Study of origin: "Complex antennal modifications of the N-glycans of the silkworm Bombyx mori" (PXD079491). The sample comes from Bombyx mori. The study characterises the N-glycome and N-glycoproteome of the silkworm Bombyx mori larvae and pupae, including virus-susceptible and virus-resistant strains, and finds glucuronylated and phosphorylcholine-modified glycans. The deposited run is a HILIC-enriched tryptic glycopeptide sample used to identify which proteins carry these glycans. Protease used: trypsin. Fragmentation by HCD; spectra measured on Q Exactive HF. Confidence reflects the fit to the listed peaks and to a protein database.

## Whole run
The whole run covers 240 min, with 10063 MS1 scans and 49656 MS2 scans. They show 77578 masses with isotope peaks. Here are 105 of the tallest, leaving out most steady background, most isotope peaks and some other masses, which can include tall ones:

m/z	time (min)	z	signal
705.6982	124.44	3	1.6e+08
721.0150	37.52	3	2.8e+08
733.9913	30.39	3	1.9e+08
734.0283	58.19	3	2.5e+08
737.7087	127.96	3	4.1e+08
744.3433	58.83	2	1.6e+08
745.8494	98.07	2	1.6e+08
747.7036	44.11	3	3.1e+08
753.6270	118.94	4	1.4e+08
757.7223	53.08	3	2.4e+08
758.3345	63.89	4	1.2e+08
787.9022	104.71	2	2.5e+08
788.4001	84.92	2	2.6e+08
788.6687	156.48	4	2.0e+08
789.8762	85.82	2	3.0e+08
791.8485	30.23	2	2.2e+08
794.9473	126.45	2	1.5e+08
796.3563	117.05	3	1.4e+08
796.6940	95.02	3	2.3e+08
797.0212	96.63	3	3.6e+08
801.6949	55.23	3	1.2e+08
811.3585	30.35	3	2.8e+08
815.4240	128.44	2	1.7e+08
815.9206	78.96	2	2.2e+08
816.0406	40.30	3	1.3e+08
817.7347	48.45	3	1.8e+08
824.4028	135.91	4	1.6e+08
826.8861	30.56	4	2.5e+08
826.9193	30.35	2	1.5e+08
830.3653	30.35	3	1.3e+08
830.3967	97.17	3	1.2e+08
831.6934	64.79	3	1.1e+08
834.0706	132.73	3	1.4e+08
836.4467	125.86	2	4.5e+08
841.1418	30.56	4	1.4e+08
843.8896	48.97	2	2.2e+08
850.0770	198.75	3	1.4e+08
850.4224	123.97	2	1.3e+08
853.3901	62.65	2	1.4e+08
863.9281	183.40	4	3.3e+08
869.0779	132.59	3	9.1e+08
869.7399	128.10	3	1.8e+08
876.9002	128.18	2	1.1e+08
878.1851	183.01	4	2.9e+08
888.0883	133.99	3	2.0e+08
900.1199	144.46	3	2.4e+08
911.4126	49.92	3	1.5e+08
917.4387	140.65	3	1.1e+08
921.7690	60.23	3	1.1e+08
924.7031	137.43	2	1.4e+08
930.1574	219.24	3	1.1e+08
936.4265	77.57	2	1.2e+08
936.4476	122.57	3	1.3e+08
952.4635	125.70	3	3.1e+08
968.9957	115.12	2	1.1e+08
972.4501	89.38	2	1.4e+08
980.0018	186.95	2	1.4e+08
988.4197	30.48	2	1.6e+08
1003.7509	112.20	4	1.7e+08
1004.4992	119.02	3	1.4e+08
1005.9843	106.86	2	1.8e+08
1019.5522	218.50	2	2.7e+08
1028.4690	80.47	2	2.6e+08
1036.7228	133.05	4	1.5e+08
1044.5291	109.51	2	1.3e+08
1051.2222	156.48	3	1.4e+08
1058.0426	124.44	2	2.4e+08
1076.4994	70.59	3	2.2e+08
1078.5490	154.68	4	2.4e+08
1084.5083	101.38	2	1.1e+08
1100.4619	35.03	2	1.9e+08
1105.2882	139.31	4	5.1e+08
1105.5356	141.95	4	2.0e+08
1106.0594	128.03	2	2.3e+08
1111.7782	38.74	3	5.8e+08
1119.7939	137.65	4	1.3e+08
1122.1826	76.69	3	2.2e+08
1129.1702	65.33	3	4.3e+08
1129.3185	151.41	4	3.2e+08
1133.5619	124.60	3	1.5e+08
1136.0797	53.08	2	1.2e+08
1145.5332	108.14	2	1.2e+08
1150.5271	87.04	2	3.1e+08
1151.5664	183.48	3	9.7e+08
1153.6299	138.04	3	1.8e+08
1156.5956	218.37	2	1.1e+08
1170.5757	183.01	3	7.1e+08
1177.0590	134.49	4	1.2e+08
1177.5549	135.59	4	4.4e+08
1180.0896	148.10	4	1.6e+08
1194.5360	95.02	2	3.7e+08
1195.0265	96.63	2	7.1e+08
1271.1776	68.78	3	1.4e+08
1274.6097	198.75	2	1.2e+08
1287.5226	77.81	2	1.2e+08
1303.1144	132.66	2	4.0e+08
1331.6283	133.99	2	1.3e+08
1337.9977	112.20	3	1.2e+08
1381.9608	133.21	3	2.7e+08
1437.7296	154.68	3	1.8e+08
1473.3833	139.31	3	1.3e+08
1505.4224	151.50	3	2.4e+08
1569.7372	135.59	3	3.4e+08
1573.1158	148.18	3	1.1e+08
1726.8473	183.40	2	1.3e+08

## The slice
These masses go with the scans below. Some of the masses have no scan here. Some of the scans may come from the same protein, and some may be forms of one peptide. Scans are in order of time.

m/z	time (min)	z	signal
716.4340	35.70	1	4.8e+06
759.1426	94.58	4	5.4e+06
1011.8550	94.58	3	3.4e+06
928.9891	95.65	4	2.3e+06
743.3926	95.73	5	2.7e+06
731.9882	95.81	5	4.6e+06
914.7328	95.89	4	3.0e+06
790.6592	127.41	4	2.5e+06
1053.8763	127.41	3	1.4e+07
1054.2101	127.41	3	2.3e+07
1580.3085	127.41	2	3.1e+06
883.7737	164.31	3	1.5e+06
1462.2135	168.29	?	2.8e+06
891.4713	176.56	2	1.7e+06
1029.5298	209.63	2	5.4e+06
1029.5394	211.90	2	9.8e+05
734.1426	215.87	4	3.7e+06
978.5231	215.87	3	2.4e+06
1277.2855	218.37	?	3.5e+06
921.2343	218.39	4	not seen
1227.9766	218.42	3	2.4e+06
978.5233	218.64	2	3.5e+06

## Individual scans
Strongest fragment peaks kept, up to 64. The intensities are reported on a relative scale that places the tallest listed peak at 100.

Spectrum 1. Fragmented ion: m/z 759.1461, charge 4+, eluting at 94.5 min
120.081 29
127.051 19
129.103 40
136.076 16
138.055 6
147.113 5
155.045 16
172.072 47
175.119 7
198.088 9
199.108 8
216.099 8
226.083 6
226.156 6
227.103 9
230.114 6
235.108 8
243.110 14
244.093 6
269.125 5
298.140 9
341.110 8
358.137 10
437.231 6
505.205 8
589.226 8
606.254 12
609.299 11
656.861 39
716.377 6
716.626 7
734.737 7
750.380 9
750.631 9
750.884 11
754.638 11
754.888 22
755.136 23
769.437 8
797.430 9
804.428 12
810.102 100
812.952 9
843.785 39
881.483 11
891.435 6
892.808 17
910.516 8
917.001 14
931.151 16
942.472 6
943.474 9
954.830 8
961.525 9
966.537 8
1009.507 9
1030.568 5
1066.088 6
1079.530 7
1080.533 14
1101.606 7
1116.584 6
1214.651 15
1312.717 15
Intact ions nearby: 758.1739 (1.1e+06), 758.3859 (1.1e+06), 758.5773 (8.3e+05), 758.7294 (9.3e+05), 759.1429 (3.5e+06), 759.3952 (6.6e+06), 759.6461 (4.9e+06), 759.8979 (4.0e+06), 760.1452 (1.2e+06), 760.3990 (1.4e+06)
ID: GNADFTPEAAQVAHSPKPPAHINLRPSPN (confident)
What each peak is: y2 = 230.114, y7 = 797.430, y8 = 910.516, y12 = 1312.717, y12++ = 656.861, y14++ = 769.437, y15++ = 812.952, y16++ = 881.483, y17++ = 917.001, y18++ = 966.537, y19++ = 1030.568, y20++ = 1066.088, y21++ = 1101.606, y21+++ = 734.737, y23++ = 1214.651, y23+++ = 810.102, y24+++ = 843.785, y25+++ = 892.808, y26+++ = 931.151, y27+++ = 954.830, y27++++ = 716.377, b2 = 172.072, b3 = 243.110, b4 = 358.137, b5 = 505.205, b6 = 606.254, b2-NH3 = 155.045, b3-NH3 = 226.083, b4-NH3 = 341.110, b6-NH3 = 589.226, precursor-H2O++++ = 754.638, precursor-NH3++++ = 754.888, TP internal = 199.108, PK internal = 226.156, PE internal = 227.103, PEA internal = 298.140, immonium F = 120.081, y27++++ M+1 = 716.626, precursor-NH3++++ M+1 = 755.136

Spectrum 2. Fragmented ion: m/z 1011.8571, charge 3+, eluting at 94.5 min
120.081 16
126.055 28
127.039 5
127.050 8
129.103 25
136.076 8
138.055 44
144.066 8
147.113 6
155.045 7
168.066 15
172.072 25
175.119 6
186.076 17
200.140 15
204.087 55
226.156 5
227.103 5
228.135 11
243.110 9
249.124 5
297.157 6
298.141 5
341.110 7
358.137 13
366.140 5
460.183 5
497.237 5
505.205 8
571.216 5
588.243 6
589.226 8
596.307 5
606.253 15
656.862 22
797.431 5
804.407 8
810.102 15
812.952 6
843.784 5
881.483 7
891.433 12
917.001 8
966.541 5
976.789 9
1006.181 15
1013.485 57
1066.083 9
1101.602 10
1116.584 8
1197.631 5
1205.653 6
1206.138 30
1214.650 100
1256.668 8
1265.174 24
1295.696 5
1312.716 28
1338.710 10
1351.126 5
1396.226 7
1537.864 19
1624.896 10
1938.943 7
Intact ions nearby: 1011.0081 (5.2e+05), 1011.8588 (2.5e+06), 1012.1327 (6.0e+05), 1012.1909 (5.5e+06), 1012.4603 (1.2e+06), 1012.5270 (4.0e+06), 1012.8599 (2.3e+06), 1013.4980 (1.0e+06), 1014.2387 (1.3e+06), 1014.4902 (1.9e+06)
The same neutral mass as scan 1, in a different charge state and at about the same time. Shared peaks include scan 1's y12++, y15++, y16++, y17++, y18++, y20++, y21++ and y23++.
ID: GNADFTPEAAQVAHSPKPPAHINLRPSPN (confident)
What each peak is: y7 = 797.431, y12 = 1312.716, y12++ = 656.862, y14 = 1537.864, y15 = 1624.896, y15++ = 812.952, y16++ = 881.483, y17++ = 917.001, y18++ = 966.541, y20++ = 1066.083, y21++ = 1101.602, y23++ = 1214.650, y24++ = 1265.174, y25++ = 1338.710, y26++ = 1396.226, b2 = 172.072, b3 = 243.110, b4 = 358.137, b5 = 505.205, b6 = 606.253, y12-NH3 = 1295.696, y23-H2O++ = 1205.653, y23-NH3++ = 1206.138, y24-NH3++ = 1256.668, b2-NH3 = 155.045, b4-NH3 = 341.110, b6-H2O = 588.243, b6-NH3 = 589.226, precursor-NH3+++ = 1006.181, QV-CO internal = 200.140, PK internal = 226.156, PE internal = 227.103, QV internal = 228.135, FT internal = 249.124, PEA internal = 298.141, PEAAQ internal = 497.237, PEAAQV internal = 596.307, immonium F = 120.081

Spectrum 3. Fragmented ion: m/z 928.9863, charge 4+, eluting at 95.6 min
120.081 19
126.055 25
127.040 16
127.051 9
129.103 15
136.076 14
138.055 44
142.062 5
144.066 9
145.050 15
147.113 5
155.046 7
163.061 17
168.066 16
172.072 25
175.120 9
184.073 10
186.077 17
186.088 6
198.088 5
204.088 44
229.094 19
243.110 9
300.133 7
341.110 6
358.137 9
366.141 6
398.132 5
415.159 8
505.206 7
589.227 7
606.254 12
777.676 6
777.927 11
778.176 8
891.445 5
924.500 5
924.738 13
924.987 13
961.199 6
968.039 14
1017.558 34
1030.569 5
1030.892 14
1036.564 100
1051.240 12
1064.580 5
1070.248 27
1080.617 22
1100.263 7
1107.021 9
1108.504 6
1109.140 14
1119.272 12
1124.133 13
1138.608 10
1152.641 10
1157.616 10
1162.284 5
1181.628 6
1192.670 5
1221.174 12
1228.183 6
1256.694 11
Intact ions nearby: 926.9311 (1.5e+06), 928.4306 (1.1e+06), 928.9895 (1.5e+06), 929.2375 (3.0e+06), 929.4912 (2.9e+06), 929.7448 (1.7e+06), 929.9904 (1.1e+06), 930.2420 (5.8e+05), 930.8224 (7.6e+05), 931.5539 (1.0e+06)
ID: GNADFTPEAAQVAH[Carbamidomethyl]SPKPPAHINLRPSPNIQQPR (unlikely)
What each peak is: y1 = 175.120, y9 = 1036.564, y10 = 1192.670, y17++ = 968.039, y19++ = 1080.617, y20++ = 1124.133, y21++ = 1221.174, y22++ = 1256.694, y26+++ = 961.199, y29+++ = 1070.248, y30+++ = 1119.272, y31+++ = 1157.616, b2 = 172.072, b3 = 243.110, b4 = 358.137, b5 = 505.206, b6 = 606.254, b2-NH3 = 155.046, b4-NH3 = 341.110, b6-NH3 = 589.227, precursor-NH3++++ = 924.738, NA internal = 186.088, immonium F = 120.081, precursor-NH3++++ M+1 = 924.987

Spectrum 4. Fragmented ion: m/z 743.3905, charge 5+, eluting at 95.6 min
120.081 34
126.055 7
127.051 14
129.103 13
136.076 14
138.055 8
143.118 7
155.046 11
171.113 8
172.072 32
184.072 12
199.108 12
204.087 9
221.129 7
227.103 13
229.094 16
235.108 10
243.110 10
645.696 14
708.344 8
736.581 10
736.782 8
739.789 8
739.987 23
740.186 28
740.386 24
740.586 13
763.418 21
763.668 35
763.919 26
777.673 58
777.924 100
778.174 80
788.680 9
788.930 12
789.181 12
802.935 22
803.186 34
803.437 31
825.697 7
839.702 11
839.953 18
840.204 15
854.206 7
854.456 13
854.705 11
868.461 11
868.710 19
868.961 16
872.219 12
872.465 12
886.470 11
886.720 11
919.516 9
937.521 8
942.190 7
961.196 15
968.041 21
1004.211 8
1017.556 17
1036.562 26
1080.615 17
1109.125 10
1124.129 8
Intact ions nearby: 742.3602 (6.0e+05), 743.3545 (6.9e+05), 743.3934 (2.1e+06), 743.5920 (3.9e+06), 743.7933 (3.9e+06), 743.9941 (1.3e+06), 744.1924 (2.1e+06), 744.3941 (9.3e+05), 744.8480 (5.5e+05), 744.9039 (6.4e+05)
ID: GNADFTPEAAQVAH[Carbamidomethyl]SPKPPAHINLRPSPNIQQPR (unlikely)
What each peak is: y9 = 1036.562, y16++ = 919.516, y17++ = 968.041, y17+++ = 645.696, y19++ = 1080.615, y20++ = 1124.129, y25+++ = 937.521, y26+++ = 961.196, y27+++ = 1004.211, b2 = 172.072, b3 = 243.110, b2-NH3 = 155.046, precursor-H2O^5 = 739.789, precursor-NH3^5 = 739.987, immonium F = 120.081, precursor-NH3^5 M+1 = 740.186, precursor-NH3^5 M+2 = 740.386, precursor-NH3^5 M+3 = 740.586

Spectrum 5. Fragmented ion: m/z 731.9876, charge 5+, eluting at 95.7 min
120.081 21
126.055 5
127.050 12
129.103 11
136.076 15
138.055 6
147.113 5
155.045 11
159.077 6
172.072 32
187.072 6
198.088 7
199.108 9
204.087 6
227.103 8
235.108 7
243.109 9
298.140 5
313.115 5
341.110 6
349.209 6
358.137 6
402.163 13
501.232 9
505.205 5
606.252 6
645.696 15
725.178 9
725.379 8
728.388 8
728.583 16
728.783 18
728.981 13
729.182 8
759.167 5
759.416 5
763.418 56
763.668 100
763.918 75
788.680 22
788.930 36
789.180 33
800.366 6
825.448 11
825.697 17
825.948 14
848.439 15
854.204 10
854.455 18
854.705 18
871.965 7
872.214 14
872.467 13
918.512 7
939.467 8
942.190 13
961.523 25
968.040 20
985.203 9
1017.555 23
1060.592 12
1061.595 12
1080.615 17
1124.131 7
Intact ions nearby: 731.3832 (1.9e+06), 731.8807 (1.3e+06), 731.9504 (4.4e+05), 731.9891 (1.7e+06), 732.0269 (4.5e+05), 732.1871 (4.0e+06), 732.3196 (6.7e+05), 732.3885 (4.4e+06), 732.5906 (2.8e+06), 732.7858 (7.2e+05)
Relative to scan 1, the neutral mass is about 622.35 Da heavier. Recurring here: scan 1's b2, b3, b4, b5 and b6. Moved by the same mass, divided by the ion's charge: that scan's y12++ to 968.040 (y17++ here), y14++ to 1080.615 (y19++ here), y15++ to 1124.131 (y20++ here), y21+++ to 942.190 (y26+++ here), y23+++ to 1017.555 (y28+++ here).
ID: GNADFTPEAAQVAHSPKPPAHINLRPSPNIQQPR (probable)
What each peak is: y17++ = 968.040, y17+++ = 645.696, y19++ = 1080.615, y20++ = 1124.131, y25+++ = 918.512, y26+++ = 942.190, y27+++ = 985.203, y28+++ = 1017.555, b2 = 172.072, b3 = 243.109, b4 = 358.137, b5 = 505.205, b6 = 606.252, b2-NH3 = 155.045, b4-NH3 = 341.110, precursor-H2O^5 = 728.388, precursor-NH3^5 = 728.583, PEA internal = 298.140, immonium F = 120.081, precursor-NH3^5 M+1 = 728.783, precursor-NH3^5 M+2 = 728.981, precursor-NH3^5 M+3 = 729.182
Looks chimeric with: DASGAVIEEQITTK [z=2] - y1 = 147.113, b2 = 187.072, y3 = 349.209, b5 = 402.163, b6 = 501.232, y7 = 848.439, y8 = 961.523, y9 = 1060.592

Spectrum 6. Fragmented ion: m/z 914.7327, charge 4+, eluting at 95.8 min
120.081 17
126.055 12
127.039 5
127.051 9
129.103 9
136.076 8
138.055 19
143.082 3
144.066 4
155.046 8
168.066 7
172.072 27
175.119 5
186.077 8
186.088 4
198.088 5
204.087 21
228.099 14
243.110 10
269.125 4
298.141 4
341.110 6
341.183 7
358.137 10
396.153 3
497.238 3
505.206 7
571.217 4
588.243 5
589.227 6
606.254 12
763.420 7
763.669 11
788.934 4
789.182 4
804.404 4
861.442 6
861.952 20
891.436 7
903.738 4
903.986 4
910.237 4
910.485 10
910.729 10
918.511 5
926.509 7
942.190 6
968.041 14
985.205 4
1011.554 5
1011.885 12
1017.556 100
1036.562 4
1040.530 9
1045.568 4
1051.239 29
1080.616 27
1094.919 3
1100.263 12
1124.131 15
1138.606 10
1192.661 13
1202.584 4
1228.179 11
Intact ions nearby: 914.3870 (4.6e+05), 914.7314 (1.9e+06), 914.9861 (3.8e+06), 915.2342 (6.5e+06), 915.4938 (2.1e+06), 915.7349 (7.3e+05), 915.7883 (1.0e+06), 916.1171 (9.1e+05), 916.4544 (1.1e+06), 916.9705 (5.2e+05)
Same neutral mass as scan 5, in a different charge state and at about the same time. The peaks in common include scan 5's b6, y17++, y19++, y20++, y25+++, y26+++, y27+++ and y28+++.
ID: GNADFTPEAAQVAHSPKPPAHINLRPSPNIQQPR (probable)
What each peak is: y1 = 175.119, y9 = 1036.562, y10 = 1192.661, y17++ = 968.041, y19++ = 1080.616, y20++ = 1124.131, y22++ = 1228.179, y25+++ = 918.511, y26+++ = 942.190, y27+++ = 985.205, y28+++ = 1017.556, y29+++ = 1051.239, y30+++ = 1100.263, y31+++ = 1138.606, b2 = 172.072, b3 = 243.110, b4 = 358.137, b5 = 505.206, b6 = 606.254, b2-NH3 = 155.046, b4-NH3 = 341.110, b6-H2O = 588.243, b6-NH3 = 589.227, AA internal = 143.082, NA internal = 186.088, PEA internal = 298.141, PEAAQ internal = 497.238, immonium F = 120.081

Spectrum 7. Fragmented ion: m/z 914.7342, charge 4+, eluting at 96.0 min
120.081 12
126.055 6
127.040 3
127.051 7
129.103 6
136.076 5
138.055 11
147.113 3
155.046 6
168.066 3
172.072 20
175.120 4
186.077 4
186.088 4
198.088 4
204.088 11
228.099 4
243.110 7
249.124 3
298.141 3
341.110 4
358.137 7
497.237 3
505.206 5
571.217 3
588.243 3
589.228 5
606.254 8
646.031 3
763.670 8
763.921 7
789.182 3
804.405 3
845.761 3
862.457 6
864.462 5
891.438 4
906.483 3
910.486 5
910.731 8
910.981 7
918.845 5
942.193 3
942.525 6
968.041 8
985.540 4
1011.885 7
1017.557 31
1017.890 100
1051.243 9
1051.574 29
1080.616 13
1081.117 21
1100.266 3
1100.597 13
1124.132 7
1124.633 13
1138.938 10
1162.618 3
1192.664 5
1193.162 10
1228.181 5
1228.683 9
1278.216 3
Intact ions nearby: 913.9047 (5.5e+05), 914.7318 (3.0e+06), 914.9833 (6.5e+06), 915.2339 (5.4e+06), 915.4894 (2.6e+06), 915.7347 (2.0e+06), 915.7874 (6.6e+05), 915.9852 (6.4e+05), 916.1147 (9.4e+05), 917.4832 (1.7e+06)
The same precursor as scan 6 and at about the same time. Shared peaks include that scan's y17++, y19++, y20++, y22++, y26+++, y28+++, y29+++ and y30+++.
ID: GNADFTPEAAQVAHSPKPPAHINLRPSPNIQQPR (probable)
What each peak is: y1 = 175.120, y10 = 1192.664, y17++ = 968.041, y19++ = 1080.616, y20++ = 1124.132, y22++ = 1228.181, y26+++ = 942.193, y28+++ = 1017.557, y29+++ = 1051.243, y30+++ = 1100.266, b2 = 172.072, b3 = 243.110, b4 = 358.137, b5 = 505.206, b6 = 606.254, b2-NH3 = 155.046, b4-NH3 = 341.110, b6-H2O = 588.243, b6-NH3 = 589.228, PEA internal = 298.141, PEAAQ internal = 497.237, immonium F = 120.081, y26+++ M+1 = 942.525, y28+++ M+1 = 1017.890, y29+++ M+1 = 1051.574, y19++ M+1 = 1081.117, y30+++ M+1 = 1100.597, y20++ M+1 = 1124.633, y22++ M+1 = 1228.683

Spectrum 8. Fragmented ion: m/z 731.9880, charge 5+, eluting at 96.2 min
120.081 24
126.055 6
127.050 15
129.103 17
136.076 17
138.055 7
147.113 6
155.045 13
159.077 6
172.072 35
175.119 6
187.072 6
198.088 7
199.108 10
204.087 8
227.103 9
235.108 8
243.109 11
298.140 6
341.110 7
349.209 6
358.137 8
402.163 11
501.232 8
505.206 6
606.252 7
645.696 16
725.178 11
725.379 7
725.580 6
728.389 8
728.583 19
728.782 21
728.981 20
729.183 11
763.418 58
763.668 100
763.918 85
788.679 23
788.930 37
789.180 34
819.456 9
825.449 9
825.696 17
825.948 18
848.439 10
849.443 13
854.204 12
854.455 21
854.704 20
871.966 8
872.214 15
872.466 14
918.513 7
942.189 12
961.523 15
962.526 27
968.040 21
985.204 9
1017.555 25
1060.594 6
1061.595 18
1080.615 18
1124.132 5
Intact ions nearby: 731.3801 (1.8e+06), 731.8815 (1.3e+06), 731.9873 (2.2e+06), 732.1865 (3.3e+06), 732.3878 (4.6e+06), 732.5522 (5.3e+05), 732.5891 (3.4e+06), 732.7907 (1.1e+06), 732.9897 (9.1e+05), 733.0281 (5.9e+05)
The same neutral mass as scan 6, in a different charge state and at about the same time. The peaks in common include scan 6's y1, y17++, y19++, y20++, y25+++, y26+++, y27+++ and y28+++.
ID: GNADFTPEAAQVAHSPKPPAHINLRPSPNIQQPR (probable)
What each peak is: y1 = 175.119, y17++ = 968.040, y17+++ = 645.696, y19++ = 1080.615, y20++ = 1124.132, y25+++ = 918.513, y26+++ = 942.189, y27+++ = 985.204, y28+++ = 1017.555, b2 = 172.072, b3 = 243.109, b4 = 358.137, b5 = 505.206, b6 = 606.252, b2-NH3 = 155.045, b4-NH3 = 341.110, precursor-H2O^5 = 728.389, precursor-NH3^5 = 728.583, PEA internal = 298.140, immonium F = 120.081, precursor-NH3^5 M+1 = 728.782, precursor-NH3^5 M+2 = 728.981, precursor-NH3^5 M+3 = 729.183
Looks chimeric with: DASGAVIEEQITTK [z=2] - y1 = 147.113, b2 = 187.072, y3 = 349.209, b5 = 402.163, b6 = 501.232, y7 = 848.439, y8 = 961.523, y9 = 1060.594

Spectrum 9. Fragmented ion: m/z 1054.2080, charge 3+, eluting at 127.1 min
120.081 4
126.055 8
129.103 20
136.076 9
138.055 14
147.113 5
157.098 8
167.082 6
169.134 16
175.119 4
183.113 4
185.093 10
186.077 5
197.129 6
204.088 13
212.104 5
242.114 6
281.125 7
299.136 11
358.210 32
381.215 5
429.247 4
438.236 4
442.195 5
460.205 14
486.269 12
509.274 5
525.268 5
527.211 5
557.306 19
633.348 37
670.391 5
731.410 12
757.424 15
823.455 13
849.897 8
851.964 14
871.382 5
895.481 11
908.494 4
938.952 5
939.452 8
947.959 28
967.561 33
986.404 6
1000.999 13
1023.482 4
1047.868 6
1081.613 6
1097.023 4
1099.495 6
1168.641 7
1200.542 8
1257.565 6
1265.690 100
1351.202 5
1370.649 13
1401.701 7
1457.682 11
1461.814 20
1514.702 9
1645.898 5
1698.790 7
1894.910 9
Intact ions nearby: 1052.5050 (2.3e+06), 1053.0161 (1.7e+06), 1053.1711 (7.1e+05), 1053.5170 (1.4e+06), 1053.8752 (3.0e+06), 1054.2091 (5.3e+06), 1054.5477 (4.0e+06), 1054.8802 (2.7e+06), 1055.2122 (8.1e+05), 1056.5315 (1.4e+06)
ID: DSKEPANEDLTGLSGPSPVPSNPISIAGAPNK via the M+1 peak (confident)
What each peak is: y1 = 147.113, y3 = 358.210, y4 = 429.247, y5 = 486.269, y6 = 557.306, y7 = 670.391, y8 = 757.424, y10 = 967.561, y11 = 1081.613, y12 = 1168.641, y13 = 1265.690, y13++ = 633.348, y15 = 1461.814, y15++ = 731.410, y17 = 1645.898, y17++ = 823.455, y18++ = 851.964, y19++ = 895.481, b4 = 460.205, b8 = 871.382, b9 = 986.404, b10 = 1099.495, b11 = 1200.542, b12 = 1257.565, b13 = 1370.649, b14 = 1457.682, b15 = 1514.702, b17 = 1698.790, b17++ = 849.897, b19 = 1894.910, b19++ = 947.959, b22++ = 1097.023, b29++ = 1401.701, y1-H2O = 129.103, b4-H2O = 442.195, b19-H2O++ = 938.952, b19-NH3++ = 939.452, precursor-H2O+++ = 1047.868, PS-CO internal = 157.098, PS-H2O internal = 167.082, PV-CO internal = 169.134, PS internal = 185.093, PV internal = 197.129, NP internal = 212.104, SGP internal = 242.114, PSN-H2O internal = 281.125, PSN internal = 299.136, PSPV internal = 381.215, PSNPI internal = 509.274, PANED internal = 527.211

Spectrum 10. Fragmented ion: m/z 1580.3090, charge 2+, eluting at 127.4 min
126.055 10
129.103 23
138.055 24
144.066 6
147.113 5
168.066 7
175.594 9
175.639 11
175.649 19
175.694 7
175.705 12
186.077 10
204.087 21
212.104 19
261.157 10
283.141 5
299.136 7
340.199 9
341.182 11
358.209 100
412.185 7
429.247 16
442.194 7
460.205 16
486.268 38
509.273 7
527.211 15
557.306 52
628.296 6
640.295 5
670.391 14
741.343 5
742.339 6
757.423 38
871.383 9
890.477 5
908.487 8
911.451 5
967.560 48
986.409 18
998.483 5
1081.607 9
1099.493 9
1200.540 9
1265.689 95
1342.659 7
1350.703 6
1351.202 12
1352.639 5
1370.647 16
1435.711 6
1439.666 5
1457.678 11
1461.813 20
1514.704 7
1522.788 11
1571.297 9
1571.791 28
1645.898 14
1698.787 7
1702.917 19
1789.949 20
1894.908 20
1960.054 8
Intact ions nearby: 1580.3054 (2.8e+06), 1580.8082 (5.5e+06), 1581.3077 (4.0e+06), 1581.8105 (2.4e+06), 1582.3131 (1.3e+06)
ID: DSKEPANEDLTGLSGPSPVPSNPISIAGAPNK (confident)
What each peak is: y1 = 147.113, y2 = 261.157, y3 = 358.209, y4 = 429.247, y5 = 486.268, y6 = 557.306, y7 = 670.391, y8 = 757.423, y10 = 967.560, y11 = 1081.607, y13 = 1265.689, y15 = 1461.813, y17 = 1645.898, y18 = 1702.917, y19 = 1789.949, y21 = 1960.054, y28++ = 1350.703, y31++ = 1522.788, b4 = 460.205, b6 = 628.296, b7 = 742.339, b8 = 871.383, b9 = 986.409, b10 = 1099.493, b11 = 1200.540, b13 = 1370.647, b14 = 1457.678, b15 = 1514.704, b17 = 1698.787, b19 = 1894.908, y1-H2O = 129.103, y3-H2O = 340.199, y3-NH3 = 341.182, b4-H2O = 442.194, b13-H2O = 1352.639, b14-H2O = 1439.666, a13 = 1342.659, precursor-H2O++ = 1571.297, precursor-NH3++ = 1571.791, NP internal = 212.104, PAN internal = 283.141, PSN internal = 299.136, EPAN internal = 412.185, PSNPI internal = 509.273, PANED internal = 527.211, PANEDL internal = 640.295, y28++ M+1 = 1351.202

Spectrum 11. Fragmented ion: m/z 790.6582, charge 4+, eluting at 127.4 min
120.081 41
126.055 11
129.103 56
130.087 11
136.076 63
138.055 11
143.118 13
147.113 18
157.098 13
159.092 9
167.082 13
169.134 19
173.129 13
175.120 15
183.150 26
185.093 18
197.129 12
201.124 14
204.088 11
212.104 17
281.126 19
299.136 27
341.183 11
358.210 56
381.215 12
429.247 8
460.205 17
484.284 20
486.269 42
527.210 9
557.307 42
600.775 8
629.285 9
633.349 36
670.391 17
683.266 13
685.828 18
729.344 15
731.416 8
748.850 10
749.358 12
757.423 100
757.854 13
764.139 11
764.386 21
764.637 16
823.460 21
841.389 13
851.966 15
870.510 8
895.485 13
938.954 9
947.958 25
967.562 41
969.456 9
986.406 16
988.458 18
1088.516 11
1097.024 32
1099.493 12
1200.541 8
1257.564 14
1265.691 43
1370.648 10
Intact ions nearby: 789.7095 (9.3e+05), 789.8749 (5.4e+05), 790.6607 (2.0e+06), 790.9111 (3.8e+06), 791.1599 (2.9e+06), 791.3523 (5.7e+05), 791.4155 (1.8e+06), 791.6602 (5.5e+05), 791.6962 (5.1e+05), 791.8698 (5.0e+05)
Same neutral mass as scan 10, at another charge and at about the same time. Recurring here: that scan's y3, y4, y5, y6, y7, y8, y10 and y13.
ID: DSKEPANEDLTGLSGPSPVPSNPISIAGAPNK (confident)
What each peak is: y1 = 147.113, y3 = 358.210, y4 = 429.247, y5 = 486.269, y6 = 557.307, y7 = 670.391, y8 = 757.423, y9 = 870.510, y10 = 967.562, y10++ = 484.284, y13 = 1265.691, y13++ = 633.349, y15++ = 731.416, y17++ = 823.460, y18++ = 851.966, y19++ = 895.485, b4 = 460.205, b9 = 986.406, b10 = 1099.493, b11 = 1200.541, b11++ = 600.775, b12 = 1257.564, b12++ = 629.285, b13 = 1370.648, b13++ = 685.828, b14++ = 729.344, b15++ = 757.854, b19++ = 947.958, b22++ = 1097.024, y1-H2O = 129.103, y1-NH3 = 130.087, y3-NH3 = 341.183, b15-H2O++ = 748.850, b17-NH3++ = 841.389, b19-H2O++ = 938.954, b22-NH3++ = 1088.516, PS-CO internal = 157.098, PS-H2O internal = 167.082, PV-CO internal = 169.134, LS-CO internal = 173.129, PS internal = 185.093, PV internal = 197.129, LS internal = 201.124, NP internal = 212.104, PSN-H2O internal = 281.126, PSN internal = 299.136, PSPV internal = 381.215, PANED internal = 527.210

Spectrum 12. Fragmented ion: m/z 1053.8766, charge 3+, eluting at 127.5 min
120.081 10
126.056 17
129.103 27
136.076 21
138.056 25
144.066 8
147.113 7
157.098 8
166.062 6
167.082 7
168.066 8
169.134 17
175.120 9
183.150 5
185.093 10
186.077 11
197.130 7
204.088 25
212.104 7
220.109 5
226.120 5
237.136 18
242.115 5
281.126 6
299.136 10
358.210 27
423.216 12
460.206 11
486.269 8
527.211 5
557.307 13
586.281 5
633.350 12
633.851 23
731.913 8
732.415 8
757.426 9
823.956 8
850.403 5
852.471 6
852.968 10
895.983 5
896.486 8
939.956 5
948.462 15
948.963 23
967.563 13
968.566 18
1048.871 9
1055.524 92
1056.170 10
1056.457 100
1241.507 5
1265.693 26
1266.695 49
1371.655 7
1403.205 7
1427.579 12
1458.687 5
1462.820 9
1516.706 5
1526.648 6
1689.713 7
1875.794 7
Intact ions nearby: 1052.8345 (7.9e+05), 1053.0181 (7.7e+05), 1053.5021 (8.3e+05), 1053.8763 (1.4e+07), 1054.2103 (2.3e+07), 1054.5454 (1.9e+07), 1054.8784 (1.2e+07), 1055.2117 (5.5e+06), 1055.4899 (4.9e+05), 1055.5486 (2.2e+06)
Same neutral mass as scan 11, in a different charge state and at about the same time. Recurring here: that scan's y1, y3, y5, y6, y8, y10, y13 and y13++.
ID: DSKEPANEDLTGLSGPSPVPSNPISIAGAPNK (probable)
What each peak is: y1 = 147.113, y3 = 358.210, y5 = 486.269, y6 = 557.307, y8 = 757.426, y10 = 967.563, y13 = 1265.693, y13++ = 633.350, b4 = 460.206, y1-H2O = 129.103

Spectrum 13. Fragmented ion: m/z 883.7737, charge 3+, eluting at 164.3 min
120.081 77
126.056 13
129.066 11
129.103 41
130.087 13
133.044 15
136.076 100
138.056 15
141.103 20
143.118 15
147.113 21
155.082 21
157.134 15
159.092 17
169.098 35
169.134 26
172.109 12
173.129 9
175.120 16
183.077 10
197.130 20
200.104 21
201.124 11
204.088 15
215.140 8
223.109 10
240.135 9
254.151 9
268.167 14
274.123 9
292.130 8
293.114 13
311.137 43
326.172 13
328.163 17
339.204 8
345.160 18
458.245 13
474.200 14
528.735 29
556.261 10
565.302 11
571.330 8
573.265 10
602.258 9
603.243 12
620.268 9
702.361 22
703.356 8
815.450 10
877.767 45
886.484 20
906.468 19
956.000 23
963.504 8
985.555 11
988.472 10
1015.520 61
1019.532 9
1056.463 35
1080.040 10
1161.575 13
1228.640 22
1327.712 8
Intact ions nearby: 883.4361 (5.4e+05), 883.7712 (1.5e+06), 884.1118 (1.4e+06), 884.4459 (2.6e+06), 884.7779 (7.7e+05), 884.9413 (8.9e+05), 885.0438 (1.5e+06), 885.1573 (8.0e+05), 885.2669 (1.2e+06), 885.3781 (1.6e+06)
ID: QAQYEPVETEFVNEVAIHGDFVK (confident)
What each peak is: y1 = 147.113, y3++ = 197.130, y5 = 565.302, y6 = 702.361, y7 = 815.450, y8 = 886.484, y9 = 985.555, y11 = 1228.640, y12 = 1327.712, y18++ = 1015.520, y19++ = 1080.040, y20++ = 1161.575, b2 = 200.104, b3 = 328.163, b5 = 620.268, y1-H2O = 129.103, y1-NH3 = 130.087, b2-NH3 = 183.077, b3-NH3 = 311.137, b4-NH3 = 474.200, b5-H2O = 602.258, b5-NH3 = 603.243, a2 = 172.109, precursor-H2O+++ = 877.767, QY internal = 292.130, YE internal = 293.114, EPV internal = 326.172, PVETE internal = 556.261, immonium F = 120.081, immonium Y = 136.076

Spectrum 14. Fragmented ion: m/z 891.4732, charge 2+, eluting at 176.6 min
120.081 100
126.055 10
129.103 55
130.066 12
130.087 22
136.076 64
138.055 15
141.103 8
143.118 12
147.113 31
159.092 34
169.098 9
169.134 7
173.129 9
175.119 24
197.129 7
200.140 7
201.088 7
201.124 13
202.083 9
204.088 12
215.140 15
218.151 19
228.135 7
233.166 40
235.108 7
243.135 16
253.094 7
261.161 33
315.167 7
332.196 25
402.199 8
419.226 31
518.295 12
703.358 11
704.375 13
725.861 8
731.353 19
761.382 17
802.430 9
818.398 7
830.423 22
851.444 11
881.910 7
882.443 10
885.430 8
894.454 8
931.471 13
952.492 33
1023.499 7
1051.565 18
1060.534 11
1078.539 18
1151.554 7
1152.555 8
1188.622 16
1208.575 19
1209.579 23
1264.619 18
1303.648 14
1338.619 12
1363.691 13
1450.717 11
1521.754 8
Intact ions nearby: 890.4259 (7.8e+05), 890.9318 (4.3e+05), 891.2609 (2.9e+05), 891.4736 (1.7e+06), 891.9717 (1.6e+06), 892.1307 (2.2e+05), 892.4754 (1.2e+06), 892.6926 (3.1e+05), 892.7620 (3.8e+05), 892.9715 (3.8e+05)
ID: FLAFDHVTFWVSNAK (confident)
What each peak is: y1 = 147.113, y2 = 218.151, y4 = 419.226, y5 = 518.295, y6 = 704.375, y7 = 851.444, y8 = 952.492, y9 = 1051.565, y10 = 1188.622, y11 = 1303.648, y13 = 1521.754, y13++ = 761.382, b2 = 261.161, b3 = 332.196, b6 = 731.353, b7 = 830.423, b8 = 931.471, b9 = 1078.539, b10 = 1264.619, b11 = 1363.691, b12 = 1450.717, b12++ = 725.861, b14++ = 818.398, y1-H2O = 129.103, y1-NH3 = 130.087, y2-H2O = 200.140, y2-NH3 = 201.124, y3-NH3 = 315.167, y4-NH3 = 402.199, b9-H2O = 1060.534, a2 = 233.166, a6 = 703.358, a7 = 802.430, SN internal = 202.083, DH internal = 253.094, immonium F = 120.081, immonium W = 159.092

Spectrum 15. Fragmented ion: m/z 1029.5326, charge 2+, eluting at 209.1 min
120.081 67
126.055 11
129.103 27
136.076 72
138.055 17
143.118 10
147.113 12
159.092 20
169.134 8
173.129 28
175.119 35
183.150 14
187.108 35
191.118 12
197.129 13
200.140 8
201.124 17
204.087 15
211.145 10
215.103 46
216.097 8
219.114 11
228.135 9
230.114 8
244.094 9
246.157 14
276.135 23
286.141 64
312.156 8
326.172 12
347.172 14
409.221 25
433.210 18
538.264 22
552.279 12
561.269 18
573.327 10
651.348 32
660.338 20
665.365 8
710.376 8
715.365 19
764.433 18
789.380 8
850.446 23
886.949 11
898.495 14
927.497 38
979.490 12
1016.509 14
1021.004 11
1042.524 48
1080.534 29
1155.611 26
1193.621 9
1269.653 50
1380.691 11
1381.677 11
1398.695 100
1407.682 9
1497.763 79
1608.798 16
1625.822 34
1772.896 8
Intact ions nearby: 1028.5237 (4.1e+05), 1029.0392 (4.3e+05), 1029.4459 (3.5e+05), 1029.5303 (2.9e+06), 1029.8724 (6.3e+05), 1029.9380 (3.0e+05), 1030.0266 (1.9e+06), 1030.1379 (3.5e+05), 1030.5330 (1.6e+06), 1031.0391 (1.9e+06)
ID: DVAFQVENLDYILEYAR (confident)
What each peak is: y1 = 175.119, y2 = 246.157, y3 = 409.221, y4 = 538.264, y5 = 651.348, y6 = 764.433, y7 = 927.497, y8 = 1042.524, y9 = 1155.611, y10 = 1269.653, y11 = 1398.695, y12 = 1497.763, y13 = 1625.822, y14 = 1772.896, y14++ = 886.949, b2 = 215.103, b3 = 286.141, b4 = 433.210, b5 = 561.269, b6 = 660.338, b7 = 789.380, b9 = 1016.509, b12 = 1407.682, y11-H2O = 1380.691, y11-NH3 = 1381.677, y13-NH3 = 1608.798, a2 = 187.108, precursor-NH3++ = 1021.004, AF-CO internal = 191.118, QV-CO internal = 200.140, EN-CO internal = 216.097, AF internal = 219.114, QV internal = 228.135, EN internal = 244.094, FQ internal = 276.135, AFQ internal = 347.172, immonium F = 120.081, immonium Y = 136.076

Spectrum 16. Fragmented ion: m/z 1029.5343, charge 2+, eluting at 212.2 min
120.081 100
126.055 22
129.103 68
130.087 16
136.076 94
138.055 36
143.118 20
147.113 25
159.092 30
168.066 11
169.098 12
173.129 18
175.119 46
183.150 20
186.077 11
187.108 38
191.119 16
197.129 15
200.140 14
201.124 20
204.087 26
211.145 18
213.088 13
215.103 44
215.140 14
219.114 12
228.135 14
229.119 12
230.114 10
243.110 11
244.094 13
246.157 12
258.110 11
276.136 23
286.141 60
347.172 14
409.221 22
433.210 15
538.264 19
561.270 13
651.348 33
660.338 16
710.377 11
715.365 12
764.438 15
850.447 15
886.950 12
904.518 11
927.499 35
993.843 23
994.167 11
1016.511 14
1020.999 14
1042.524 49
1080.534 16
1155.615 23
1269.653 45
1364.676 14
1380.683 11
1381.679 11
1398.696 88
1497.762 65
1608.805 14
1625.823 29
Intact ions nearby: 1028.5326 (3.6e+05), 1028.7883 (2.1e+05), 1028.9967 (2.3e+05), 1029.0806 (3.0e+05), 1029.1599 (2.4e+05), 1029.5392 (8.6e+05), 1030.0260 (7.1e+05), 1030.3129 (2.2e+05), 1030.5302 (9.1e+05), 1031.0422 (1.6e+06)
The same precursor as scan 15, but 3 min later. Recurring here: scan 15's y7, y8, y9, y10, y11, y12, y13 and y14++.
ID: DVAFQVENLDYILEYAR (confident)
What each peak is: y1 = 175.119, y2 = 246.157, y3 = 409.221, y4 = 538.264, y5 = 651.348, y6 = 764.438, y7 = 927.499, y8 = 1042.524, y9 = 1155.615, y10 = 1269.653, y11 = 1398.696, y12 = 1497.762, y13 = 1625.823, y14++ = 886.950, b2 = 215.103, b3 = 286.141, b4 = 433.210, b5 = 561.270, b6 = 660.338, b9 = 1016.511, y11-H2O = 1380.683, y11-NH3 = 1381.679, y13-NH3 = 1608.805, a2 = 187.108, precursor-NH3++ = 1020.999, AF-CO internal = 191.119, QV-CO internal = 200.140, VE-CO internal = 201.124, AF internal = 219.114, QV internal = 228.135, VE internal = 229.119, EN internal = 244.094, FQ internal = 276.136, AFQ internal = 347.172, immonium F = 120.081, immonium Y = 136.076

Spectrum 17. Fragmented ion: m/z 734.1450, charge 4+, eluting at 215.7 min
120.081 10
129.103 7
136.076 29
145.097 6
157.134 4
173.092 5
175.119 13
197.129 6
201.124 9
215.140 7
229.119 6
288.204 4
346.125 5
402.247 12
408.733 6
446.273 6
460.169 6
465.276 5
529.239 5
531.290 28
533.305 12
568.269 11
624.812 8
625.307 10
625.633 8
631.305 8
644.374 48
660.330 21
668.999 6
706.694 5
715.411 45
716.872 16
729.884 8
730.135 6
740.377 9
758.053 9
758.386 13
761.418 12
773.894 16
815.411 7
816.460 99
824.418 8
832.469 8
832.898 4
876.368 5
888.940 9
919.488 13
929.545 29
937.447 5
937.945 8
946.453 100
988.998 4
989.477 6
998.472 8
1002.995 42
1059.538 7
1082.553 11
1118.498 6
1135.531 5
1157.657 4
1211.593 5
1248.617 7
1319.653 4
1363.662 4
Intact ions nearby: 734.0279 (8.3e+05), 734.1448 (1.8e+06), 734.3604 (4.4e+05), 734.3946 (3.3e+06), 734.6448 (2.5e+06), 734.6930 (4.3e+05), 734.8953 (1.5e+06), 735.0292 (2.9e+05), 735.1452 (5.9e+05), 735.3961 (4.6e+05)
ID: VEYHGGAGVQHIAINTEDIITAIENLR (confident)
What each peak is: y1 = 175.119, y2 = 288.204, y3 = 402.247, y4 = 531.290, y5 = 644.374, y6 = 715.411, y7 = 816.460, y7++ = 408.733, y8 = 929.545, y8++ = 465.276, y10 = 1157.657, b2 = 229.119, b4 = 529.239, b10 = 998.472, b11 = 1135.531, b11++ = 568.269, b12 = 1248.617, b12++ = 624.812, b13 = 1319.653, b13++ = 660.330, b14++ = 716.872, b15++ = 773.894, b16++ = 824.418, b17++ = 888.940, b18++ = 946.453, b18+++ = 631.305, b19++ = 1002.995, b19+++ = 668.999, b20++ = 1059.538, b20+++ = 706.694, b21+++ = 740.377, b11-NH3 = 1118.498, b16-H2O++ = 815.411, b18-H2O++ = 937.447, b18-NH3++ = 937.945, a2 = 201.124, precursor-NH3++++ = 729.884, TA-CO internal = 145.097, TA internal = 173.092, IT-H2O internal = 197.129, IT internal = 215.140, TED internal = 346.125, NTED internal = 460.169, immonium Y = 136.076, precursor-NH3++++ M+1 = 730.135

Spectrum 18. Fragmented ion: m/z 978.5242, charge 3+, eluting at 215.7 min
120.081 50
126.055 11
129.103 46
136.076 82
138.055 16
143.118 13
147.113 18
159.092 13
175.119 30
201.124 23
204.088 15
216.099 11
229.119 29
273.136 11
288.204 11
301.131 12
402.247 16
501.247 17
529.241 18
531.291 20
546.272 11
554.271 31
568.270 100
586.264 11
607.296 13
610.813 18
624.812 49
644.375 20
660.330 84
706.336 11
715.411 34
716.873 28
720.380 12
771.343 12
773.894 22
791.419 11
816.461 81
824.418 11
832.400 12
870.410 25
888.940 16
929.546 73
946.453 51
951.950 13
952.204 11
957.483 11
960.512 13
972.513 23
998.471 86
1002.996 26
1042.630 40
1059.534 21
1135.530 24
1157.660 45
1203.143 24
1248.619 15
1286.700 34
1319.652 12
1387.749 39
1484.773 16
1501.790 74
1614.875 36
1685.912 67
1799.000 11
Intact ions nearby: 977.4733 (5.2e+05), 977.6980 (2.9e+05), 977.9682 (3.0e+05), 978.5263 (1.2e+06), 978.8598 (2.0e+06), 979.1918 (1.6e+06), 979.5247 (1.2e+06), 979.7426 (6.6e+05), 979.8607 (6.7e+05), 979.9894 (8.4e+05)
The same neutral mass as scan 17, in a different charge state and at about the same time. Recurring here: scan 17's y2, y3, y4, y5, y6, y7, y8 and y10.
ID: VEYHGGAGVQHIAINTEDIITAIENLR (confident)
What each peak is: y1 = 175.119, y2 = 288.204, y3 = 402.247, y4 = 531.291, y5 = 644.375, y6 = 715.411, y7 = 816.461, y8 = 929.546, y9 = 1042.630, y10 = 1157.660, y11 = 1286.700, y12 = 1387.749, y13 = 1501.790, y14 = 1614.875, y15 = 1685.912, y16 = 1799.000, y23++ = 1203.143, b2 = 229.119, b4 = 529.241, b5 = 586.264, b8 = 771.343, b9 = 870.410, b10 = 998.471, b11 = 1135.530, b11++ = 568.270, b12 = 1248.619, b12++ = 624.812, b13 = 1319.652, b13++ = 660.330, b14++ = 716.873, b15++ = 773.894, b16++ = 824.418, b17++ = 888.940, b18++ = 946.453, b19++ = 1002.996, b20++ = 1059.534, y13-NH3 = 1484.773, a2 = 201.124, a4 = 501.247, precursor-H2O+++ = 972.513, NT internal = 216.099, YH-CO internal = 273.136, YH internal = 301.131, immonium Y = 136.076

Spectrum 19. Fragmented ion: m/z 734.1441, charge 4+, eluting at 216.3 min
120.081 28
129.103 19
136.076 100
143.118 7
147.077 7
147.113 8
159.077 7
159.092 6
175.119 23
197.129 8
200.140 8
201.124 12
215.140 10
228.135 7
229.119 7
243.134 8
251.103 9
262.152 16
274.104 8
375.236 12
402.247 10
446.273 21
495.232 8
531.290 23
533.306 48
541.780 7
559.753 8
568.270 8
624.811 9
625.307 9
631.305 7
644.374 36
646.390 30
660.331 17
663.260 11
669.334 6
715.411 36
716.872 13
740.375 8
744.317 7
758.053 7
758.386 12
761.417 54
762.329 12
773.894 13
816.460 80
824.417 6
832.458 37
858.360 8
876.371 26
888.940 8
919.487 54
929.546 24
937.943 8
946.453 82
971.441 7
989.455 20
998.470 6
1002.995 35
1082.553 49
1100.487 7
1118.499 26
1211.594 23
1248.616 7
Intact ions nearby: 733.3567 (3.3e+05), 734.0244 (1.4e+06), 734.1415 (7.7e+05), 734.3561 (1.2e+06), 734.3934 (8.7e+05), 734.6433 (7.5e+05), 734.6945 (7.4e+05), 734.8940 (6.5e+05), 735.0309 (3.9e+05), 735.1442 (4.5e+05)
Same neutral mass as scan 18, in a different charge state. Shared peaks include scan 18's b19++, y1, y3, y4, y5, y6, y7 and y8.
ID: VEYHGGAGVQHIAINTEDIITAIENLR (confident)
What each peak is: y1 = 175.119, y3 = 402.247, y4 = 531.290, y5 = 644.374, y6 = 715.411, y7 = 816.460, y8 = 929.546, b2 = 229.119, b10 = 998.470, b11++ = 568.270, b12 = 1248.616, b12++ = 624.811, b13++ = 660.331, b14++ = 716.872, b15++ = 773.894, b16++ = 824.417, b17++ = 888.940, b18++ = 946.453, b18+++ = 631.305, b19++ = 1002.995, b21+++ = 740.375, b11-NH3 = 1118.499, b11-NH3++ = 559.753, b18-NH3++ = 937.943, a2 = 201.124, IT-H2O internal = 197.129, VQ-CO internal = 200.140, IT internal = 215.140, VQ internal = 228.135, IE internal = 243.134, immonium Y = 136.076, b12++ M+1 = 625.307

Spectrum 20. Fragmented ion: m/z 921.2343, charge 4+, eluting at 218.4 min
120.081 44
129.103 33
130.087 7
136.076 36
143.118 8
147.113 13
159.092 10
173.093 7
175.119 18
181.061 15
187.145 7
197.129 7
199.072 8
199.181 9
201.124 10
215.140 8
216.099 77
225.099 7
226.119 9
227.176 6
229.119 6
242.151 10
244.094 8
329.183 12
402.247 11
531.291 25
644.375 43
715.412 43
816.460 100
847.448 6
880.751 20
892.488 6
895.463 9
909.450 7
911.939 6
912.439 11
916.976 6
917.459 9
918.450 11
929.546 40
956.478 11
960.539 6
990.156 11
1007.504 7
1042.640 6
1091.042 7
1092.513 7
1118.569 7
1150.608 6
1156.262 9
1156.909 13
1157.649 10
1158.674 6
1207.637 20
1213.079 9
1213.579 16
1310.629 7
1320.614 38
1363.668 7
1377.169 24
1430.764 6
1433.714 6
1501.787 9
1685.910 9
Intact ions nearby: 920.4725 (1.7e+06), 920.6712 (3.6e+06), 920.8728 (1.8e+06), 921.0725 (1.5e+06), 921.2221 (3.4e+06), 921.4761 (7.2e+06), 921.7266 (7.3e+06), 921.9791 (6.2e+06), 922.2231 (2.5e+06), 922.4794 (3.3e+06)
Compared with scan 17, this peptide measures about 748.36 Da heavier. Recurring here: scan 17's y1, y3, y4, y5, y6, y7, y8 and y10. Moved by the same mass, divided by the ion's charge: scan 17's b14++ to 1091.042 (b20++ here), b18++ to 1320.614 (b24++ here), b18+++ to 880.751 (b24+++ here), b19++ to 1377.169 (b25++ here), b19+++ to 918.450 (b25+++ here).
ID: SQIQEYVEYHGGAGVQHIAINTEDIITAIENLR (probable)
What each peak is: y1 = 175.119, y3 = 402.247, y4 = 531.291, y5 = 644.375, y6 = 715.412, y7 = 816.460, y8 = 929.546, y10 = 1157.649, y13 = 1501.787, y15 = 1685.910, y30+++ = 1118.569, y31+++ = 1156.262, b2 = 216.099, b3 = 329.183, b20++ = 1091.042, b24++ = 1320.614, b24+++ = 880.751, b25++ = 1377.169, b25+++ = 918.450, b26++ = 1433.714, b2-NH3 = 199.072, TA internal = 173.093, IT-CO internal = 187.145, IT-H2O internal = 197.129, II-CO internal = 199.181, VE-CO internal = 201.124, IT internal = 215.140, II internal = 227.176, VE internal = 229.119, QI internal = 242.151, EN internal = 244.094, immonium Y = 136.076

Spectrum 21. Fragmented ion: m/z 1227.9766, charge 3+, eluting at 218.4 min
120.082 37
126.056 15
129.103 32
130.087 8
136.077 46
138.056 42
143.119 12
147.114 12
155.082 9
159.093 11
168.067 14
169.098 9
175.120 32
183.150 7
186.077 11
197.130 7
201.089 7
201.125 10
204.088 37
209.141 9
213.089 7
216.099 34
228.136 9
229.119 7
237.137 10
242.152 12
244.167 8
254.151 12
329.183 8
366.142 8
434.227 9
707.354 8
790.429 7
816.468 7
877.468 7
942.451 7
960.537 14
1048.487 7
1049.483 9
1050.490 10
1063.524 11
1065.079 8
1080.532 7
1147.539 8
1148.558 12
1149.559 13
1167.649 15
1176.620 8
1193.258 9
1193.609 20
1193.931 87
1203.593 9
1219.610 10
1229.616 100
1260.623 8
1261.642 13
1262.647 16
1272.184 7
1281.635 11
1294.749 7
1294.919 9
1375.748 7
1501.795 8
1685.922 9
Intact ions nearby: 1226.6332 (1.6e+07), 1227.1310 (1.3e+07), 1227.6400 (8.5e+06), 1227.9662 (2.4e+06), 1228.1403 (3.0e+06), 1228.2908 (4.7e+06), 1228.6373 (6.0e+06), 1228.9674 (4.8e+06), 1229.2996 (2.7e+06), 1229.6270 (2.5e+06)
The same neutral mass as scan 20, in a different charge state and at about the same time. The peaks in common include that scan's b2, b3, y1, y7, y13 and y15.
ID: SQIQEYVEYHGGAGVQHIAINTEDIITAIENLR (possible)
What each peak is: y1 = 175.120, y7 = 816.468, y13 = 1501.795, y15 = 1685.922, b2 = 216.099, b3 = 329.183, b17++ = 942.451, immonium Y = 136.077

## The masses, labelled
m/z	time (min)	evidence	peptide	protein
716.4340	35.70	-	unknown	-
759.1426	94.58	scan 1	GNADFTPEAAQVAHSPKPPAHINLRPSPN	Death-related protein (B8XWD7)
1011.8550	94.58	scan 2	GNADFTPEAAQVAHSPKPPAHINLRPSPN	Death-related protein (B8XWD7)
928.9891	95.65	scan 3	GNADFTPEAAQVAH[Carbamidomethyl]SPKPPAHINLRPSPNIQQPR (only a guess)	Death-related protein (B8XWD7), if the peptide is right
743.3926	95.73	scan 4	GNADFTPEAAQVAH[Carbamidomethyl]SPKPPAHINLRPSPNIQQPR (only a guess)	Death-related protein (B8XWD7), if the peptide is right
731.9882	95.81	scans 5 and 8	GNADFTPEAAQVAHSPKPPAHINLRPSPNIQQPR	Death-related protein (B8XWD7)
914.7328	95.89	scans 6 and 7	GNADFTPEAAQVAHSPKPPAHINLRPSPNIQQPR	Death-related protein (B8XWD7)
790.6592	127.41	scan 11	DSKEPANEDLTGLSGPSPVPSNPISIAGAPNK	Death-related protein (B8XWD7)
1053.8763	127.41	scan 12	DSKEPANEDLTGLSGPSPVPSNPISIAGAPNK	Death-related protein (B8XWD7)
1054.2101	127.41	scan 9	DSKEPANEDLTGLSGPSPVPSNPISIAGAPNK via the M+1 peak	Death-related protein (B8XWD7)
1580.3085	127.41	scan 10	DSKEPANEDLTGLSGPSPVPSNPISIAGAPNK	Death-related protein (B8XWD7)
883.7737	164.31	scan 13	QAQYEPVETEFVNEVAIHGDFVK	4-hydroxyphenylpyruvate dioxygenase (A0A8R2G765)
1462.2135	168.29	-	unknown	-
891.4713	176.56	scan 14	FLAFDHVTFWVSNAK	4-hydroxyphenylpyruvate dioxygenase (A0A8R2G765)
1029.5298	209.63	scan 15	DVAFQVENLDYILEYAR	4-hydroxyphenylpyruvate dioxygenase (A0A8R2G765)
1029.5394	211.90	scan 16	DVAFQVENLDYILEYAR	4-hydroxyphenylpyruvate dioxygenase (A0A8R2G765)
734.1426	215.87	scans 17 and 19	VEYHGGAGVQHIAINTEDIITAIENLR	4-hydroxyphenylpyruvate dioxygenase (A0A8R2G765)
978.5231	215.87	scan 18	VEYHGGAGVQHIAINTEDIITAIENLR	4-hydroxyphenylpyruvate dioxygenase (A0A8R2G765)
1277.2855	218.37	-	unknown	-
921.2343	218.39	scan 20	SQIQEYVEYHGGAGVQHIAINTEDIITAIENLR	4-hydroxyphenylpyruvate dioxygenase (A0A8R2G765)
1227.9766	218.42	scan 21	SQIQEYVEYHGGAGVQHIAINTEDIITAIENLR (uncertain)	4-hydroxyphenylpyruvate dioxygenase (A0A8R2G765), if the peptide is right
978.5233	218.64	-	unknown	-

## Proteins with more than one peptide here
- Scans 1, 2, 5, 6, 7, 8, 9, 10, 11 and 12: 3 peptides of Death-related protein (100216503, B8XWD7). These scans cover residues 35-100 of its 101 residues. Scans 3 and 4 may belong here too.
- Scans 13, 14, 15, 16, 17, 18, 19 and 20: 5 peptides of 4-hydroxyphenylpyruvate dioxygenase (A0A8R2G765). These scans cover residues 16-30, 72-111 and 249-281 of its 380 residues. Scan 21 may belong here too.